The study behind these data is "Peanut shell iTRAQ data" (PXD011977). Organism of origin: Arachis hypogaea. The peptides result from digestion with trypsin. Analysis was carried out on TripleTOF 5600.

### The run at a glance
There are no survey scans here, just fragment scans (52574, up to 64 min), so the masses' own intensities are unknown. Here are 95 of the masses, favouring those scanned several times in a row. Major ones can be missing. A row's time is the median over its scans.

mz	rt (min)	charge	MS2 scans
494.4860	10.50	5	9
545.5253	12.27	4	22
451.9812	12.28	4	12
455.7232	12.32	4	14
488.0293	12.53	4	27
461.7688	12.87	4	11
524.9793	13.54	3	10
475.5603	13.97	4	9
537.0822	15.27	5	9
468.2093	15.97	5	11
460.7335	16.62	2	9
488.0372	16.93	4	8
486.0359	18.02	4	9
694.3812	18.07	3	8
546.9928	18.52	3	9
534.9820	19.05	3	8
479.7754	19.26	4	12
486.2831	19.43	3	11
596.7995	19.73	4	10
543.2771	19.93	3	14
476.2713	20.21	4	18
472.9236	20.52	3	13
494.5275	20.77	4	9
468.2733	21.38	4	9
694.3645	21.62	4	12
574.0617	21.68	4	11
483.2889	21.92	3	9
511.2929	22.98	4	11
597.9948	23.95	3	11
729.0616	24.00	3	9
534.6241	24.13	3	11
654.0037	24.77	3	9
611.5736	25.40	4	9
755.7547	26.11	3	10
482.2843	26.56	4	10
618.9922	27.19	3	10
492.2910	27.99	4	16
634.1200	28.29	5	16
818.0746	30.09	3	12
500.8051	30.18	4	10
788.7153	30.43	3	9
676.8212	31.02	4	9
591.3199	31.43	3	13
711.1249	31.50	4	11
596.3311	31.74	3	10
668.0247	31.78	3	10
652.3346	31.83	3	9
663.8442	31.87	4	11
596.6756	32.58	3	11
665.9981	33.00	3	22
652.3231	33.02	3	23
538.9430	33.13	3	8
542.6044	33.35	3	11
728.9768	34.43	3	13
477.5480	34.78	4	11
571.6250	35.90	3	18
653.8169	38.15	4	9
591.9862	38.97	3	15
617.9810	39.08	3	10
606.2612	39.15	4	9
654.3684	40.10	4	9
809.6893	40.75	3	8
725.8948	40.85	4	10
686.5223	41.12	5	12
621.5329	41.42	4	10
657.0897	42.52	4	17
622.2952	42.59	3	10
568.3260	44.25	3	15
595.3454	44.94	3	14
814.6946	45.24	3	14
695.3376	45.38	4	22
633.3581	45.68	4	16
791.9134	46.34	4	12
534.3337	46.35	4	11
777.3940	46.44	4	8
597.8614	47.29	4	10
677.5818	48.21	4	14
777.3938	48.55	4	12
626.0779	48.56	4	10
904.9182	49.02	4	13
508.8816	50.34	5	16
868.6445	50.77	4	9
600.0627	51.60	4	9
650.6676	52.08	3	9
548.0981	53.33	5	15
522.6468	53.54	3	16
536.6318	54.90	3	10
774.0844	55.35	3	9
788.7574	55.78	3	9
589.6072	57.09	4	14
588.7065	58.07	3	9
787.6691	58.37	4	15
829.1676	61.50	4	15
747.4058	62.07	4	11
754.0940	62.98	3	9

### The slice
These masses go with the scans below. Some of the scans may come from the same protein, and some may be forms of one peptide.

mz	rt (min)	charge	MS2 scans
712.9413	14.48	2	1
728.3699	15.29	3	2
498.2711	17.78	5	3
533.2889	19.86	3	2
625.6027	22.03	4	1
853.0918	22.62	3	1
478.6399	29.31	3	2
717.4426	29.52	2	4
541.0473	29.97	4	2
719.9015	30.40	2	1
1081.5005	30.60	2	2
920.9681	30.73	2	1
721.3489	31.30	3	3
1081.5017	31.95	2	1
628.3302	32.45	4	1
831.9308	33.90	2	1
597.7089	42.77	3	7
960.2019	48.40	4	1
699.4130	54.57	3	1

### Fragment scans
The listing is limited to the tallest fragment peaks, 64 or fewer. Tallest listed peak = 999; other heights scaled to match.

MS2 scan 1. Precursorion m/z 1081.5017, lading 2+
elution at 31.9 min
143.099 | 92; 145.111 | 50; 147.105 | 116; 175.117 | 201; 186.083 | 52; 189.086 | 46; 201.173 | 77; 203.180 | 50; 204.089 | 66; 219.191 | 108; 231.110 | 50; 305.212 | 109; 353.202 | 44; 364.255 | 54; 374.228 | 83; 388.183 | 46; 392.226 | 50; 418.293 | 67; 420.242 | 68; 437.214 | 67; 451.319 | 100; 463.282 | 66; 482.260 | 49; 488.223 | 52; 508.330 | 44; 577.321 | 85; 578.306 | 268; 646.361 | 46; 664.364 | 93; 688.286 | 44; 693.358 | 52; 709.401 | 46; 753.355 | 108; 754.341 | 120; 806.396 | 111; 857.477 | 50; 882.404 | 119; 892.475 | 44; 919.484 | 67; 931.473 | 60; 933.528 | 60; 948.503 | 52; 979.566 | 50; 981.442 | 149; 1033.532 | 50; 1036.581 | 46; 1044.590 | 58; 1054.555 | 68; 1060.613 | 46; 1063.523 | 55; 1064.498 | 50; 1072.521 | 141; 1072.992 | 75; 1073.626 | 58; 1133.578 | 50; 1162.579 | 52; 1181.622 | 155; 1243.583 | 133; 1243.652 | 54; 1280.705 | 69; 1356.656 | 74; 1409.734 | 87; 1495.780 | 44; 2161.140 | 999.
Proposed sequence: [iTRAQ8plex]-SADNNLYVVEGMQFDR (prob. 99%)
Peaks accounted for: y1 175.117, cleaved tag 305.212, a1 364.255, y3 437.214, b2 463.282, b3 578.306, b5 806.396, b6 919.484, y8 981.442, prec-H2O 2+ 1072.521, b8 1181.622, y10 1243.583, y11 1356.656, b10 1409.734

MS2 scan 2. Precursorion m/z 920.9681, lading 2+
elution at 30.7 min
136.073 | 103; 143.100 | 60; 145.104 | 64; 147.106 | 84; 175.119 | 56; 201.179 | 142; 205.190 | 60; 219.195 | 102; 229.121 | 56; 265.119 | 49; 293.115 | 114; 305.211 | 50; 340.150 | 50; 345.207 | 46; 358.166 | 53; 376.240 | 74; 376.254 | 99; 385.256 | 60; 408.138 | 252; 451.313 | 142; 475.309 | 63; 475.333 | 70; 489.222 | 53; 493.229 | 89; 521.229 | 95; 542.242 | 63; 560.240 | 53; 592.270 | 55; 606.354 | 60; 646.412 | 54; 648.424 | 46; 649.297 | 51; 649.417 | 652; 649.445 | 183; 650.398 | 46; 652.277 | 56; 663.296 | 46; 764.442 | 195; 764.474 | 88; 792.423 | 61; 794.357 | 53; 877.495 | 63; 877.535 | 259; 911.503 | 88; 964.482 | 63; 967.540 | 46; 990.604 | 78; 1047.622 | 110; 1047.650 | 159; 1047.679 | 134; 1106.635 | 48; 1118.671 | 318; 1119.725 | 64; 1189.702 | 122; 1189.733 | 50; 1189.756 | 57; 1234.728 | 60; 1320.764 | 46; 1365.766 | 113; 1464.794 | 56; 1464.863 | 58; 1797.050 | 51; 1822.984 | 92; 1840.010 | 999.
Proposed sequence: YEDLMAAGIIDPTK[iTRAQ8plex] (prob. 99%)
Peaks accounted for: imm Y 136.073, a2 265.119, b2 293.115, cleaved tag 305.211, b3 408.138, y1 451.313, a4 493.229, b4 521.229, y3 649.417, b5 652.277, y4 764.442, y5 877.535, y6 990.604, y7 1047.622, y8 1118.671, y9 1189.702, y10 1320.764

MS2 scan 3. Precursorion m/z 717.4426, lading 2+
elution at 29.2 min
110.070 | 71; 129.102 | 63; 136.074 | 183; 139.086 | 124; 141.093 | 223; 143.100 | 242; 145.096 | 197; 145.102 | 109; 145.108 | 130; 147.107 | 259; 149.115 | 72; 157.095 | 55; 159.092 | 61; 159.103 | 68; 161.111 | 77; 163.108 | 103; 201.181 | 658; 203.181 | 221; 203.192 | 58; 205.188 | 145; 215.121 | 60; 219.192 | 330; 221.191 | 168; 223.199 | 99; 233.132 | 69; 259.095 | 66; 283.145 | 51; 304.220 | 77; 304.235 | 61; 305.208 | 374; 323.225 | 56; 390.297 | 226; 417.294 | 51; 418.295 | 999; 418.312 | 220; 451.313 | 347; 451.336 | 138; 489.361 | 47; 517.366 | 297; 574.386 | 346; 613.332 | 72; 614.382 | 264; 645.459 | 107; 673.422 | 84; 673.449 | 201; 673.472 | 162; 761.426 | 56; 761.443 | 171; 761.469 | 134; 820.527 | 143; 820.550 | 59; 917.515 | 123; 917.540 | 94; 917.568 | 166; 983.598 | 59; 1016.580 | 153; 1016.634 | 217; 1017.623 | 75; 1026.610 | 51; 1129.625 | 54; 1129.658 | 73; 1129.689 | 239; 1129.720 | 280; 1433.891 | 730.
Proposed sequence: [iTRAQ8plex]-IVGVFYK[iTRAQ8plex] (prob. 99%)
Peaks accounted for: imm Y 136.074, a1 390.297, b1 418.295, y1 451.313, a2 489.361, b2 517.366, b3 574.386, y2 614.382, a4 645.459, b4 673.449, y3 761.443, b5 820.527, y5 917.540, b6 983.598, prec 1433.891

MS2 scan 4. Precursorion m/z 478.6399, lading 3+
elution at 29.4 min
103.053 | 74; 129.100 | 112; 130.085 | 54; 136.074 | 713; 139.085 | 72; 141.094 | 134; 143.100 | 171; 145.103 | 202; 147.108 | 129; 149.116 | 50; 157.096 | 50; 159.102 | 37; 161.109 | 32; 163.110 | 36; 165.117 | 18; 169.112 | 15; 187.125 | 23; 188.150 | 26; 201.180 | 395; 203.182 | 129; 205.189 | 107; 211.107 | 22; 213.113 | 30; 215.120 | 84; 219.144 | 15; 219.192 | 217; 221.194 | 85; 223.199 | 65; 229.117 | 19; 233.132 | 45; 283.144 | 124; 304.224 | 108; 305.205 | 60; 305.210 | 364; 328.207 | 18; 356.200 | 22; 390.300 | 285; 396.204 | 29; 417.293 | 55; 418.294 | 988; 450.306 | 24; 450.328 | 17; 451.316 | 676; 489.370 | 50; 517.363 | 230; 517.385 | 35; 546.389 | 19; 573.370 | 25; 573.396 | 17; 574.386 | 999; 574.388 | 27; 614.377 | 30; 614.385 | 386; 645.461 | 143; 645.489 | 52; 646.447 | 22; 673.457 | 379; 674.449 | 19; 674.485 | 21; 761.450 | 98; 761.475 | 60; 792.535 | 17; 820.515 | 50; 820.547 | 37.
Same neutral mass as scan 3, in a different charge state and at about the same time. The peaks in common include that scan's b1, b2, b3, b4, b5, y1, y2 and y3.
Proposed sequence: [iTRAQ8plex]-IVGVFYK[iTRAQ8plex] (prob. 99%)
Peaks accounted for: imm Y 136.074, internal VG 157.096, cleaved tag 305.210, a1 390.300, b1 418.294, y1 451.316, a2 489.370, b2 517.363, a3 546.389, b3 574.386, y2 614.385, a4 645.461, b4 673.457, y3 761.450, b5 820.515

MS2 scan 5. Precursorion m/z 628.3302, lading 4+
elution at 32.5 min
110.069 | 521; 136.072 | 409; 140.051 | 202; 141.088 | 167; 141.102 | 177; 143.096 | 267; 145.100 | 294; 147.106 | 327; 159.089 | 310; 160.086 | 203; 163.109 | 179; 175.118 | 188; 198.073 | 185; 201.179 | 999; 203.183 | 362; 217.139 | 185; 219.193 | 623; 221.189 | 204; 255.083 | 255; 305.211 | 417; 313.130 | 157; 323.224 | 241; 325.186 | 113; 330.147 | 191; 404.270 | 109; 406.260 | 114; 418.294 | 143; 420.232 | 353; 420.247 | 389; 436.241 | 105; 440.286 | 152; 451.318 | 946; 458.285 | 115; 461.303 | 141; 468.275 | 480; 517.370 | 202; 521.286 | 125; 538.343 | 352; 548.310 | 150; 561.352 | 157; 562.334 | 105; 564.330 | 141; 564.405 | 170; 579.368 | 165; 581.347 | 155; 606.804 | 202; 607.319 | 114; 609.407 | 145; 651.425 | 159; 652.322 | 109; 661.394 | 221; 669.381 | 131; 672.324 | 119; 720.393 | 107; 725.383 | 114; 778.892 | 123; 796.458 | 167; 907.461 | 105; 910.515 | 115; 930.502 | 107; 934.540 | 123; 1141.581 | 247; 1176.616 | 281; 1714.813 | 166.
Proposed sequence: [iTRAQ8plex]-DGAIDATLDHAN[Deamidated]GWMVSK[iTRAQ8plex] (prob. 35%); or [iTRAQ8plex]-DGAIDATLDHANGWMVSK[iTRAQ8plex] via the M+1 peak (prob. 10%)
The 1 Da shift has two readings: isotope or deamidation.
Fragments explained for the first candidate: imm H 110.069, b1 420.247, y1 451.318, y2 538.343, b3 548.310, b4 661.394, b13 2+ 778.892, b7-H2O 930.502, b9 1176.616

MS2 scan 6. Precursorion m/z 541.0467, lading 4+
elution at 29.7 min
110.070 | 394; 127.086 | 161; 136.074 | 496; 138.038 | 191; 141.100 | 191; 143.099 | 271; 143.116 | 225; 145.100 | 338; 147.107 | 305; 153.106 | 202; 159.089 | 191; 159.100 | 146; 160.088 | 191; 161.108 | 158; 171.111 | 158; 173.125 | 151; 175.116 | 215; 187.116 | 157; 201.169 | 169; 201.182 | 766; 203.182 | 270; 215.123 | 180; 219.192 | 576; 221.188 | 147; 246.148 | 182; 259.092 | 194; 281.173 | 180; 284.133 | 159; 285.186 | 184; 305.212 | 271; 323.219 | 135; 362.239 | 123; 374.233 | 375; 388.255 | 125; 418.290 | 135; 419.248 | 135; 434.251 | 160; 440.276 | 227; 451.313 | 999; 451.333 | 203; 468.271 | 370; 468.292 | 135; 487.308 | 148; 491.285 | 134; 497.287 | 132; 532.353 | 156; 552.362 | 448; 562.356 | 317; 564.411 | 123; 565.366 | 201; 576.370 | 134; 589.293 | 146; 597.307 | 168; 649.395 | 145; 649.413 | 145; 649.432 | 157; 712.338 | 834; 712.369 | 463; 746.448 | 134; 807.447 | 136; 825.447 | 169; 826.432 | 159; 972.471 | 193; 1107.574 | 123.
Proposed sequence: [iTRAQ8plex]-YEDLM[Oxidation]AAGIIDPTK[iTRAQ8plex] (prob. 99%)
Peaks accounted for: imm Y 136.074, cleaved tag 305.212, a1 440.276, y1 451.313, b1 468.271, y2 552.362, b2 597.307, y3 649.413, b3 712.338

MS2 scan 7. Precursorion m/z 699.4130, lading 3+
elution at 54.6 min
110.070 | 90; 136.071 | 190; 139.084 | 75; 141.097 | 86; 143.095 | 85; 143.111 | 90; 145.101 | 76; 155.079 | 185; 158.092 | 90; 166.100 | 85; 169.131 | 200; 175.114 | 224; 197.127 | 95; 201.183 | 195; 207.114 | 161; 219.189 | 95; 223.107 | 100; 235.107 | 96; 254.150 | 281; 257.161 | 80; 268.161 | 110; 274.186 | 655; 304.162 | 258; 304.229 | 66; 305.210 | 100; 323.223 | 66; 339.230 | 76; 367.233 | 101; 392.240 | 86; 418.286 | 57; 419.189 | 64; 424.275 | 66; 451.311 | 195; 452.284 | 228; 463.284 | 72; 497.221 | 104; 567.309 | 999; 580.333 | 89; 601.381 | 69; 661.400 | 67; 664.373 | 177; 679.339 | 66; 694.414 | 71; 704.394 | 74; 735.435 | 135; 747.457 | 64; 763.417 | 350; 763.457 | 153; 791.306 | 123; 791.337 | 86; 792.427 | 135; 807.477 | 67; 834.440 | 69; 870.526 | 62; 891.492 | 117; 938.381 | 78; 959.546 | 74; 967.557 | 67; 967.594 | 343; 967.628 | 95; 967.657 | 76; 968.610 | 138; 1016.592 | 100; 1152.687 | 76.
Proposed sequence: [iTRAQ8plex]-FDPVPVGLPGIVIVDVR (prob. 99%)
Peaks accounted for: y1-NH3 158.092, internal PVG 254.150, y2-NH3 257.161, y2 274.186, cleaved tag 305.210, internal PVGL 367.233, b1 452.284, b2 567.309, b3 664.373, a4 735.435, b4 763.417, y8 870.526, b6 959.546, y9 967.594

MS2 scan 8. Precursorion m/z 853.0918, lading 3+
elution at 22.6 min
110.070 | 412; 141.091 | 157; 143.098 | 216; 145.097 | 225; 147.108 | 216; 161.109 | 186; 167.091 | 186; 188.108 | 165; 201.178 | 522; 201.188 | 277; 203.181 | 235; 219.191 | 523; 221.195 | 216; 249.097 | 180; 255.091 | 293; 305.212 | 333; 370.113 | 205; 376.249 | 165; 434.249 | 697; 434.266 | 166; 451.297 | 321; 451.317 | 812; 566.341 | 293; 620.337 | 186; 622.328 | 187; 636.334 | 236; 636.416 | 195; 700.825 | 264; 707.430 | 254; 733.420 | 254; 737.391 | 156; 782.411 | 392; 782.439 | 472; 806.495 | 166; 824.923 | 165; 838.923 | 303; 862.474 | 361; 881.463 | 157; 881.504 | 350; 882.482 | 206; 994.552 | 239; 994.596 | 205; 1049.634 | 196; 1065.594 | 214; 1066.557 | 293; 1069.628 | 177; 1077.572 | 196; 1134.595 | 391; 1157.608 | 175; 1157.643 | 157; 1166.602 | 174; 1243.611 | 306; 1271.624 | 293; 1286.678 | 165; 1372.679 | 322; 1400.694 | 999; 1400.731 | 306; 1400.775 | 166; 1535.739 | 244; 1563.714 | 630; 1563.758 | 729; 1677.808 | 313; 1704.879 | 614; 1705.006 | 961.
Proposed sequence: [iTRAQ8plex]-EWLESQGHEYIVTDDK[iTRAQ8plex] (prob. 99%)
Peaks accounted for: imm H 110.070, cleaved tag 305.212, b1 434.249, y1 451.317, y2 566.341, b2 620.337, b8 2+ 636.334, b3 733.420, y4 782.411, b11 2+ 838.923, b4 862.474, y5 881.504, y6 994.596, b6 1077.572, b7 1134.595, y7 1157.643, b8 1271.624, y8 1286.678, a9 1372.679, b9 1400.694, b10 1563.758, y12-H2O 1677.808

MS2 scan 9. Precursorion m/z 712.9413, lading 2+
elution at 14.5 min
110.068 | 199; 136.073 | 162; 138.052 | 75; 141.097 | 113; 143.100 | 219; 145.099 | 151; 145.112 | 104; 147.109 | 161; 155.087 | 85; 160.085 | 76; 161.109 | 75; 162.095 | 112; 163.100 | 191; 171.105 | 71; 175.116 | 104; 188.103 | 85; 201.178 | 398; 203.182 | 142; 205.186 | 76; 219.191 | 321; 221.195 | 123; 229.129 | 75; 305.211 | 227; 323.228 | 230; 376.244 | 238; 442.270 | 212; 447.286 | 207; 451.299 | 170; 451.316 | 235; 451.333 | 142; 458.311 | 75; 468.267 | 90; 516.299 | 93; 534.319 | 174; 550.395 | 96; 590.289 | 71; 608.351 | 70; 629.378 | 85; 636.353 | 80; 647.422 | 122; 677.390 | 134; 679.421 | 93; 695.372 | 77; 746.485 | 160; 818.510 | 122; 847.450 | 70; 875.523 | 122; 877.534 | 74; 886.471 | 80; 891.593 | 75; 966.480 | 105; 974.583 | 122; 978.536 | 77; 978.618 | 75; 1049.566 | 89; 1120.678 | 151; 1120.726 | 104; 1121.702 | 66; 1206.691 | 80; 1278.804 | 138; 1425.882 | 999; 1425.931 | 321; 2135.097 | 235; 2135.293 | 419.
Proposed sequence: [iTRAQ8plex]-AASIVEVK[iTRAQ8plex] (prob. 99%)
Peaks accounted for: cleaved tag 305.211, b1 376.244, b2 447.286, y1 451.316, b3-H2O 516.299, b3 534.319, y2 550.395, y3 679.421, b5 746.485, b6 875.523, y5 891.593, b7 974.583, y6 978.618

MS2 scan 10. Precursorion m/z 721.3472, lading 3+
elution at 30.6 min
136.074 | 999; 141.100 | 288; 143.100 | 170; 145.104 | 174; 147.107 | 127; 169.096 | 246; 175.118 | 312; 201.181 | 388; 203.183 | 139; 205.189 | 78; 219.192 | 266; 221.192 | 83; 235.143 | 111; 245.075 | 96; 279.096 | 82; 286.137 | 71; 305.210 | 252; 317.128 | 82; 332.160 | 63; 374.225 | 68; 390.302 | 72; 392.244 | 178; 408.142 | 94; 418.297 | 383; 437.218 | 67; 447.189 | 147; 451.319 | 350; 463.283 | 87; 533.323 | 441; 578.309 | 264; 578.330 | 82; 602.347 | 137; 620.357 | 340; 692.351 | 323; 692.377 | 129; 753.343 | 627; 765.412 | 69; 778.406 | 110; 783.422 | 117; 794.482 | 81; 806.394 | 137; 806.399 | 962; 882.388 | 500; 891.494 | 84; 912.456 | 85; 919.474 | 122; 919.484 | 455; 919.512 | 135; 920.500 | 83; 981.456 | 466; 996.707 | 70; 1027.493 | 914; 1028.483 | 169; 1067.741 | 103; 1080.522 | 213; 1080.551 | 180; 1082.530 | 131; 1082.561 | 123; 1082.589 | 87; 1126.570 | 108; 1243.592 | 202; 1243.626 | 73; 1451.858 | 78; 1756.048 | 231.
The same neutral mass as scan 1, in a different charge state. Shared peaks include that scan's b2, b3, b5, b6, y1, y3, y8 and y10.
Proposed sequence: [iTRAQ8plex]-SADNNLYVVEGMQFDR (prob. 99%)
Peaks accounted for: imm Y 136.074, y1 175.118, cleaved tag 305.210, internal GMQ 317.128, b1 392.244, y3 437.218, b2 463.283, b3 578.309, b4 692.351, y6 753.343, a5 778.406, b5 806.394, y7 882.388, b6 919.474, y8 981.456, y9 1080.522, b7 1082.530, y10 1243.592
Probable co-eluting peptide: [iTRAQ8plex]-IDSYEDVPAYDELALK[iTRAQ8plex]K[iTRAQ8plex], charge 4, m/z 721.15; its peaks: y1 451.319, b2 533.323, b3 620.357, b4 783.422, y3 996.707, b6 1027.493, y4 1067.741, y10 1756.048

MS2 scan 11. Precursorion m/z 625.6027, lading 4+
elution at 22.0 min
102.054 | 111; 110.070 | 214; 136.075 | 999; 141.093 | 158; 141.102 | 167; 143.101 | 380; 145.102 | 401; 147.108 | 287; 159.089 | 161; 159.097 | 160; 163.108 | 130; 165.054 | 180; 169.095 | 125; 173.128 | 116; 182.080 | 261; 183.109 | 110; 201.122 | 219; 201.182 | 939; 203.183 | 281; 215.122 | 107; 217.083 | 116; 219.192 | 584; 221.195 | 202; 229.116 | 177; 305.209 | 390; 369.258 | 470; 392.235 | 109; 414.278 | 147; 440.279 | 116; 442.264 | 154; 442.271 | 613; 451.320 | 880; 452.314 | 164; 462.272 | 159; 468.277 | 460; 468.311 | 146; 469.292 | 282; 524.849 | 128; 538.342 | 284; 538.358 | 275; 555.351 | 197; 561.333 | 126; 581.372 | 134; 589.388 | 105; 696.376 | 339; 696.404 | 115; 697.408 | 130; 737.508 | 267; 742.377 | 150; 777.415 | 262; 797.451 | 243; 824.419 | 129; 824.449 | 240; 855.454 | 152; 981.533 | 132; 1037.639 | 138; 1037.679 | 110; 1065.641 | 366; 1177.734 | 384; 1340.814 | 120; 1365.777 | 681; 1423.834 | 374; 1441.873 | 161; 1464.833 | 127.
Proposed sequence: [iTRAQ8plex]-K[iTRAQ8plex]PTIEYTVEEYSK[iTRAQ8plex] (prob. 99%)
Peaks accounted for: imm E 102.054, imm Y 136.075, b1 2+ 369.258, y1 451.320, b3 2+ 468.311, b4 2+ 524.849, y2 538.358, b1 737.508, y11-H2O 2+ 824.419, b11 2+ 981.533, b5 1177.734, b6 1340.814, b7-H2O 1423.834, b7 1441.873

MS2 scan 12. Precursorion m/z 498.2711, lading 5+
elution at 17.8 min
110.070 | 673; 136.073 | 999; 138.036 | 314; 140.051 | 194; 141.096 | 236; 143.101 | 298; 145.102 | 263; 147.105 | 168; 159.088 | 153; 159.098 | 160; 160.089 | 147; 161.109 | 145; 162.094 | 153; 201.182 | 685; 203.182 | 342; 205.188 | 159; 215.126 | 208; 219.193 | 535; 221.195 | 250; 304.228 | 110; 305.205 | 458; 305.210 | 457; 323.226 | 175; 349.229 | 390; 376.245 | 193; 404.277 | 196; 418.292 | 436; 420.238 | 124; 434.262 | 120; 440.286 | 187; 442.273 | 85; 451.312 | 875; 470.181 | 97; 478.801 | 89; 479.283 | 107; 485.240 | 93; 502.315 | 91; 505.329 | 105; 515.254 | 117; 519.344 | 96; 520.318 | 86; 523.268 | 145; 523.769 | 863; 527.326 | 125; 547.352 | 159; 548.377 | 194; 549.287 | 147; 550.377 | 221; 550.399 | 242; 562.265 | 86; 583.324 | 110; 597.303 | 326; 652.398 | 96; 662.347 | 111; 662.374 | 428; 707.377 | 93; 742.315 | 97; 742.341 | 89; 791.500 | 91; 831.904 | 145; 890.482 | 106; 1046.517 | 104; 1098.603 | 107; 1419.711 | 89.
Proposed sequence: [iTRAQ8plex]-HFRGEDFPEQNYIVK[iTRAQ8plex] (prob. 90%)
Peaks accounted for: imm H 110.070, imm Y 136.073, cleaved tag 305.210, b1 442.273, y1 451.312, b6-NH3 2+ 515.254, b6 2+ 523.769, y2 550.377, b7 2+ 597.303, b6 1046.517, b9 1419.711

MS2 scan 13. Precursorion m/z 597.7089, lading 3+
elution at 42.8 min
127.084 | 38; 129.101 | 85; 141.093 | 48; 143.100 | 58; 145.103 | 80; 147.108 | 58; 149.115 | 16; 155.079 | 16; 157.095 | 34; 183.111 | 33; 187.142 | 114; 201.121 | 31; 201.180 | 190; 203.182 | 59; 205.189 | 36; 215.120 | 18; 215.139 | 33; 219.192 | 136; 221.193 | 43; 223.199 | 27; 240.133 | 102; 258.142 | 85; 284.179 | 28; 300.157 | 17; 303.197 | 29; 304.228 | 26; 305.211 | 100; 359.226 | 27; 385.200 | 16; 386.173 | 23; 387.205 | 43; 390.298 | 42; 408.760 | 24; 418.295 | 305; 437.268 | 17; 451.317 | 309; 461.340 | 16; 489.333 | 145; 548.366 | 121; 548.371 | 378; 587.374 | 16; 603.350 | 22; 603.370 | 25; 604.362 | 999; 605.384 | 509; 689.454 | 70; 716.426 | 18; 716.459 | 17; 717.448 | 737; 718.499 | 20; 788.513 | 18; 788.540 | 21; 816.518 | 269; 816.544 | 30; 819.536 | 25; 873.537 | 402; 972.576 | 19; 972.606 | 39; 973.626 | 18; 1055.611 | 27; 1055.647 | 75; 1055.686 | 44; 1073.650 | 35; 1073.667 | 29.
Proposed sequence: [iTRAQ8plex]-LADLVGVTLGPK[iTRAQ8plex] (prob. 99%)
Peaks accounted for: internal TL-CO 187.142, internal TL 215.139, internal ADL 300.157, y3 2+ 303.197, cleaved tag 305.211, a1 390.298, b1 418.295, y1 451.317, a2 461.340, b2 489.333, y2 548.371, b3 604.362, y3 605.384, a4 689.454, b4 717.448, a5 788.513, b5 816.518, y5 819.536, b6 873.537, b7 972.606, b8-H2O 1055.647, b8 1073.650

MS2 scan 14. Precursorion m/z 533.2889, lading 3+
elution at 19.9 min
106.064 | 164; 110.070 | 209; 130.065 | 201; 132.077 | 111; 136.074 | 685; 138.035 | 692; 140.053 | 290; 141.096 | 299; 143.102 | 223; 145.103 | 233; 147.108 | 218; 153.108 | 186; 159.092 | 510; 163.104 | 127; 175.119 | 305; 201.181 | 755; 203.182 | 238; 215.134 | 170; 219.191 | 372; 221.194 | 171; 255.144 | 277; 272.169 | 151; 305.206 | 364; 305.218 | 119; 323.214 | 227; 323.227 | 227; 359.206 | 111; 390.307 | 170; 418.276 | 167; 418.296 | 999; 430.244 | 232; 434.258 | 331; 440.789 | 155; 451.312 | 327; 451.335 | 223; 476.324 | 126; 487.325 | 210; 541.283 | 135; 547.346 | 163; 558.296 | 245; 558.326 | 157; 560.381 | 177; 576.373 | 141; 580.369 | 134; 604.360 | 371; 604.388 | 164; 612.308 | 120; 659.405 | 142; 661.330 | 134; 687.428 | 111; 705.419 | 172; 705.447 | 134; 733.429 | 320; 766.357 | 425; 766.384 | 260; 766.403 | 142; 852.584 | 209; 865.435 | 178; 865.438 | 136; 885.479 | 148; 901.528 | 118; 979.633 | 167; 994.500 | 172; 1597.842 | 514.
Proposed sequence: [iTRAQ8plex]-LLC[Carbamidomethyl]FTGTAASPR (prob. 90%)
Peaks accounted for: y1 175.119, y2-NH3 255.144, y2 272.169, y3 359.206, a1 390.307, b1 418.296, y4 430.244

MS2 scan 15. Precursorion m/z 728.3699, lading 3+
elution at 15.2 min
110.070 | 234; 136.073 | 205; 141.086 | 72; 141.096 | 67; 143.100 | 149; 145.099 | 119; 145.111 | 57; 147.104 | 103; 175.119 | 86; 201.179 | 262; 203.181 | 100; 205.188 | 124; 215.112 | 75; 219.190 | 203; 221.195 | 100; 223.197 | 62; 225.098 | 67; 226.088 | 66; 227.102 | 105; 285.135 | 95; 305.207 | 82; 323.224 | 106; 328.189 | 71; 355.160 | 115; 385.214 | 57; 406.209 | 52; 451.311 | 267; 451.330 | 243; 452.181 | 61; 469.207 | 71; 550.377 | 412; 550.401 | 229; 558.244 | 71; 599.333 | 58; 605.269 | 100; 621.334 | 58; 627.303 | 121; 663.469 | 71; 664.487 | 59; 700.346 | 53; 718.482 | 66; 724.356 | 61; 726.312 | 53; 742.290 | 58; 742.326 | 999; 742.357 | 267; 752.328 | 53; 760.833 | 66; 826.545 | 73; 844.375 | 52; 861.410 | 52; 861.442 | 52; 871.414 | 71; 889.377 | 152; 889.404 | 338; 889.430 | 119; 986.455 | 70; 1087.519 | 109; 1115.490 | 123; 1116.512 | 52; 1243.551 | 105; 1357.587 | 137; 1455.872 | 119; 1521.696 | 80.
Relative to scan 12, the neutral mass is about 304.23 Da lighter. Recurring here: that scan's y1 and y2. Shifted by that mass: that scan's b9 to 1115.490.
Proposed sequence: HFRGEDFPEQNYIVK[iTRAQ8plex] (prob. 99%)
Peaks accounted for: imm H 110.070, imm Y 136.073, internal PE 227.102, b2 285.135, internal PEQ 355.160, y1 451.311, internal PEQN 469.207, y2 550.377, b9 2+ 558.244, y7 2+ 599.333, b5 627.303, y3 663.469, b6 742.326, b12-NH3 2+ 752.328, b12 2+ 760.833, y4 826.545, b7 889.404, b8 986.455, b9 1115.490, b10 1243.551, b11 1357.587

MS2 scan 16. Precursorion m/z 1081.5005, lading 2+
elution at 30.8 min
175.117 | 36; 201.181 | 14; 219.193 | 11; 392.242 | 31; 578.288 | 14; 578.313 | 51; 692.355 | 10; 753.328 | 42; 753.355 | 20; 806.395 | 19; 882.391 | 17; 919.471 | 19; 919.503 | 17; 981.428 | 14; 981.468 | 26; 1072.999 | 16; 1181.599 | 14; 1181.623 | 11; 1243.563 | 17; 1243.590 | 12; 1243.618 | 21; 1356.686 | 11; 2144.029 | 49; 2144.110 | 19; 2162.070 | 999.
Same precursor as scan 1. Recurring here: that scan's b3, b5, b6, b8, y1, y8 and y10.
Proposed sequence: [iTRAQ8plex]-SADNNLYVVEGMQFDR (prob. 99%)
Peaks accounted for: y1 175.117, b1 392.242, b3 578.313, b4 692.355, y6 753.328, b5 806.395, y7 882.391, b6 919.471, y8 981.428, prec-NH3 2+ 1072.999, b8 1181.599, y10 1243.590, y11 1356.686

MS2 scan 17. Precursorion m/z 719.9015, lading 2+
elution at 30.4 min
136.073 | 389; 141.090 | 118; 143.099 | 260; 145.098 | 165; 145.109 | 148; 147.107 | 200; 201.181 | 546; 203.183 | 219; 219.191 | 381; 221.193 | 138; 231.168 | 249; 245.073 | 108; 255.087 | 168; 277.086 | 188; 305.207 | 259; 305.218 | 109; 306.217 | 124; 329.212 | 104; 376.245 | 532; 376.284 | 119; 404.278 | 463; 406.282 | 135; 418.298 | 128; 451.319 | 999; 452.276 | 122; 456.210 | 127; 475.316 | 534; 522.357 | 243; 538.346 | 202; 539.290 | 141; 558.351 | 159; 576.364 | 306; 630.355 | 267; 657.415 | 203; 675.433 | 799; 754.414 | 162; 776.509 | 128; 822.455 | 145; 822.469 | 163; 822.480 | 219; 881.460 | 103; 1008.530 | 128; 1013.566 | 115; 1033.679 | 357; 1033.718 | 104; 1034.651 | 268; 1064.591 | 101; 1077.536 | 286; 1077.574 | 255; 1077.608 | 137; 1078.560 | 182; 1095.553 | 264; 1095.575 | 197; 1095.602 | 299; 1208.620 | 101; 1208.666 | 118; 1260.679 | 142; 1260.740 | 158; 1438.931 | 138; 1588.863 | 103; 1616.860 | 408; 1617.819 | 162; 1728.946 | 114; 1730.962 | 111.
Proposed sequence: [iTRAQ8plex]-AVTVM[Oxidation]EGSILV (prob. 99%)
Peaks accounted for: y2 231.168, b1 376.245, b2 475.316, b3-H2O 558.351, b3 576.364, b4-H2O 657.415, b4 675.433, b5 822.469, b7 1008.530, b8 1095.575

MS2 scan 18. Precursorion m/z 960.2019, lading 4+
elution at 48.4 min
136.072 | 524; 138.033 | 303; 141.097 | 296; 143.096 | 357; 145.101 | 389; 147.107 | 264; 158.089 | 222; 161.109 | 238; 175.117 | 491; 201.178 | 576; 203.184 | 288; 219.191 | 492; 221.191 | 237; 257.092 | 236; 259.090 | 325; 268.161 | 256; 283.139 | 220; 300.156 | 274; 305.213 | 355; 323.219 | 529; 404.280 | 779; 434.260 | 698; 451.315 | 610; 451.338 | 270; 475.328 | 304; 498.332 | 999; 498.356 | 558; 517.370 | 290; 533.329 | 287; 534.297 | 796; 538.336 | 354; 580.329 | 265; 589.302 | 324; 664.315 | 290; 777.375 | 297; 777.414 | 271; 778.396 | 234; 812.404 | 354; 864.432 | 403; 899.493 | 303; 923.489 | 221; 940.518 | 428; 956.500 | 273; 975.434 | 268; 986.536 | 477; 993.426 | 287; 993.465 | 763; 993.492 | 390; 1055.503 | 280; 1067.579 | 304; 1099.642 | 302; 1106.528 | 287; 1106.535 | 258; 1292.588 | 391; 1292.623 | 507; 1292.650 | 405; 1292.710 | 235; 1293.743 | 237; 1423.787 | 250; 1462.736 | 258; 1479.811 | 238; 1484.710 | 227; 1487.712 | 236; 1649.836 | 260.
Proposed sequence: [iTRAQ8plex]-EVEDSELADVAAVSAGNNYEVGNM[Oxidation]IAEAMSK[iTRAQ8plex] (prob. 65%); or [iTRAQ8plex]-EVEDSELADVAAVSAGNNYEVGNMIAEAM[Oxidation]SK[iTRAQ8plex] (prob. 25%)
These differ only in where the modification sits.
Fragments explained for the first candidate: internal LAD 300.156, cleaved tag 305.213, b1 434.260, y1 451.315, b2 533.329, b5 864.432, y6-NH3 923.489, y6 940.518, b6 993.465, b7 1106.535, b9 1292.623, b11 1462.736, y26 2+ 1487.712

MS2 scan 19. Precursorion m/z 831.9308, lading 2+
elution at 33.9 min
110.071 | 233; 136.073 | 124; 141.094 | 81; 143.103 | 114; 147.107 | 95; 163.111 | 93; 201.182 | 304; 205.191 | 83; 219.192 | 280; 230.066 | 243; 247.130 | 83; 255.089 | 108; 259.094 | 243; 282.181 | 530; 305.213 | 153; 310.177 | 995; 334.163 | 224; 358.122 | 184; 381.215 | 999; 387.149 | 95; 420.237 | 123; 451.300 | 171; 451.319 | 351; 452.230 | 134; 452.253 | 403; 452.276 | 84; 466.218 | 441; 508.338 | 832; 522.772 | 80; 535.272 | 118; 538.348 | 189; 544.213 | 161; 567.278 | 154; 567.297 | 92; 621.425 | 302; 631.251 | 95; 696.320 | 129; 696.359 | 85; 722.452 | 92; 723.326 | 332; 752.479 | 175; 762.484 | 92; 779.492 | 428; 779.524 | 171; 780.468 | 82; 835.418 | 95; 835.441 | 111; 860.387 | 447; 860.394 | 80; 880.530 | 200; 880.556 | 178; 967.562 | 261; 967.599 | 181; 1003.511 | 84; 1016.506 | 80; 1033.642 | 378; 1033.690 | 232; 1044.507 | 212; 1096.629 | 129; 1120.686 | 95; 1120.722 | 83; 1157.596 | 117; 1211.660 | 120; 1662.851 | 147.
Proposed sequence: [iTRAQ8plex]-M[Oxidation]N[Deamidated]EGVC[Carbamidomethyl]ISK[iTRAQ8plex] (prob. 50%)
Peaks accounted for: cleaved tag 305.213, y1 451.319, b1 452.253, y2 538.348, b2 567.278, b3 696.320, y6 967.562

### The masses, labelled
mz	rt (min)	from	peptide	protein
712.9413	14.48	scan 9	[iTRAQ8plex]-AASIVEVK[iTRAQ8plex]	Isomerase (A0A444YGX7)
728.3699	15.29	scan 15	HFRGEDFPEQNYIVK[iTRAQ8plex]	Formate dehydrogenase, mitochondrial (A0A444Z225)
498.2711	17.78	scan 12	[iTRAQ8plex]-HFRGEDFPEQNYIVK[iTRAQ8plex]	Formate dehydrogenase, mitochondrial (A0A444Z225)
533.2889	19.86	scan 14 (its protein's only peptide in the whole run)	[iTRAQ8plex]-LLC[Carbamidomethyl]FTGTAASPR	PIPK1 (rests on one peptide)
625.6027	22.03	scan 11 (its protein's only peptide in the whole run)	[iTRAQ8plex]-K[iTRAQ8plex]PTIEYTVEEYSK[iTRAQ8plex]	Tropinone reductase (A0A444ZW24) (rests on one peptide)
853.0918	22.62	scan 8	[iTRAQ8plex]-EWLESQGHEYIVTDDK[iTRAQ8plex]	Formate dehydrogenase, mitochondrial (A0A444Z225)
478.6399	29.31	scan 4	[iTRAQ8plex]-IVGVFYK[iTRAQ8plex]	Formate dehydrogenase, mitochondrial (A0A444Z225)
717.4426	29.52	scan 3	[iTRAQ8plex]-IVGVFYK[iTRAQ8plex]	Formate dehydrogenase, mitochondrial (A0A444Z225)
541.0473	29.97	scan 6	[iTRAQ8plex]-YEDLM[Oxidation]AAGIIDPTK[iTRAQ8plex]	RuBisCO large subunit-binding protein subunit beta (A0A445CHG7)
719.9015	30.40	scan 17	[iTRAQ8plex]-AVTVM[Oxidation]EGSILV	Isomerase (A0A444YGX7)
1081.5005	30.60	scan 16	[iTRAQ8plex]-SADNNLYVVEGMQFDR	a variant or close relative of RuBisCO large subunit-binding protein subunit beta (A0A445CHG7)
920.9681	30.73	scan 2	YEDLMAAGIIDPTK[iTRAQ8plex]	RuBisCO large subunit-binding protein subunit beta (A0A445CHG7)
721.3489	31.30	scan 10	[iTRAQ8plex]-SADNNLYVVEGMQFDR	a variant or close relative of RuBisCO large subunit-binding protein subunit beta (A0A445CHG7)
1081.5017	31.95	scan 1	[iTRAQ8plex]-SADNNLYVVEGMQFDR	a variant or close relative of RuBisCO large subunit-binding protein subunit beta (A0A445CHG7)
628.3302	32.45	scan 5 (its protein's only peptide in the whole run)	[iTRAQ8plex]-DGAIDATLDHAN[Deamidated]GWMVSK[iTRAQ8plex] (only a guess)	PCI domain-containing protein (A0A445CCK0), if the peptide is right (rests on one peptide)
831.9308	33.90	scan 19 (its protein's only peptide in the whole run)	[iTRAQ8plex]-M[Oxidation]N[Deamidated]EGVC[Carbamidomethyl]ISK[iTRAQ8plex] (uncertain)	Uncharacterized protein (A0A445D221), if the peptide is right (rests on one peptide)
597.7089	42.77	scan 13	[iTRAQ8plex]-LADLVGVTLGPK[iTRAQ8plex]	RuBisCO large subunit-binding protein subunit beta (A0A445CHG7)
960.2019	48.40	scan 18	[iTRAQ8plex]-EVEDSELADVAAVSAGNNYEVGNM[Oxidation]IAEAMSK[iTRAQ8plex] (site uncertain)	RuBisCO large subunit-binding protein subunit beta (A0A445CHG7)
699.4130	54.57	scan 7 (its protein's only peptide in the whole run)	[iTRAQ8plex]-FDPVPVGLPGIVIVDVR	Subtilisin-like protease SBT2.6 (A0A445AV11) (rests on one peptide)

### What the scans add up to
- Scans 1, 2, 6, 10, 13, 16 and 18: 4 peptides of RuBisCO large subunit-binding protein subunit beta (Ahy_A07g036958, A0A445CHG7) or of its close relatives.
- Scans 3, 4, 8, 12 and 15: 3 peptides of Formate dehydrogenase, mitochondrial (Ahy_A05g022553, A0A444Z225). These scans cover residues 37-43, 66-81 and 360-374 of its 383 residues.
- Scans 9 and 17: 2 peptides of Isomerase (Ahy_B06g079995, A0A444YGX7). These scans cover residues 231-238 and 354-364 of its 364 residues.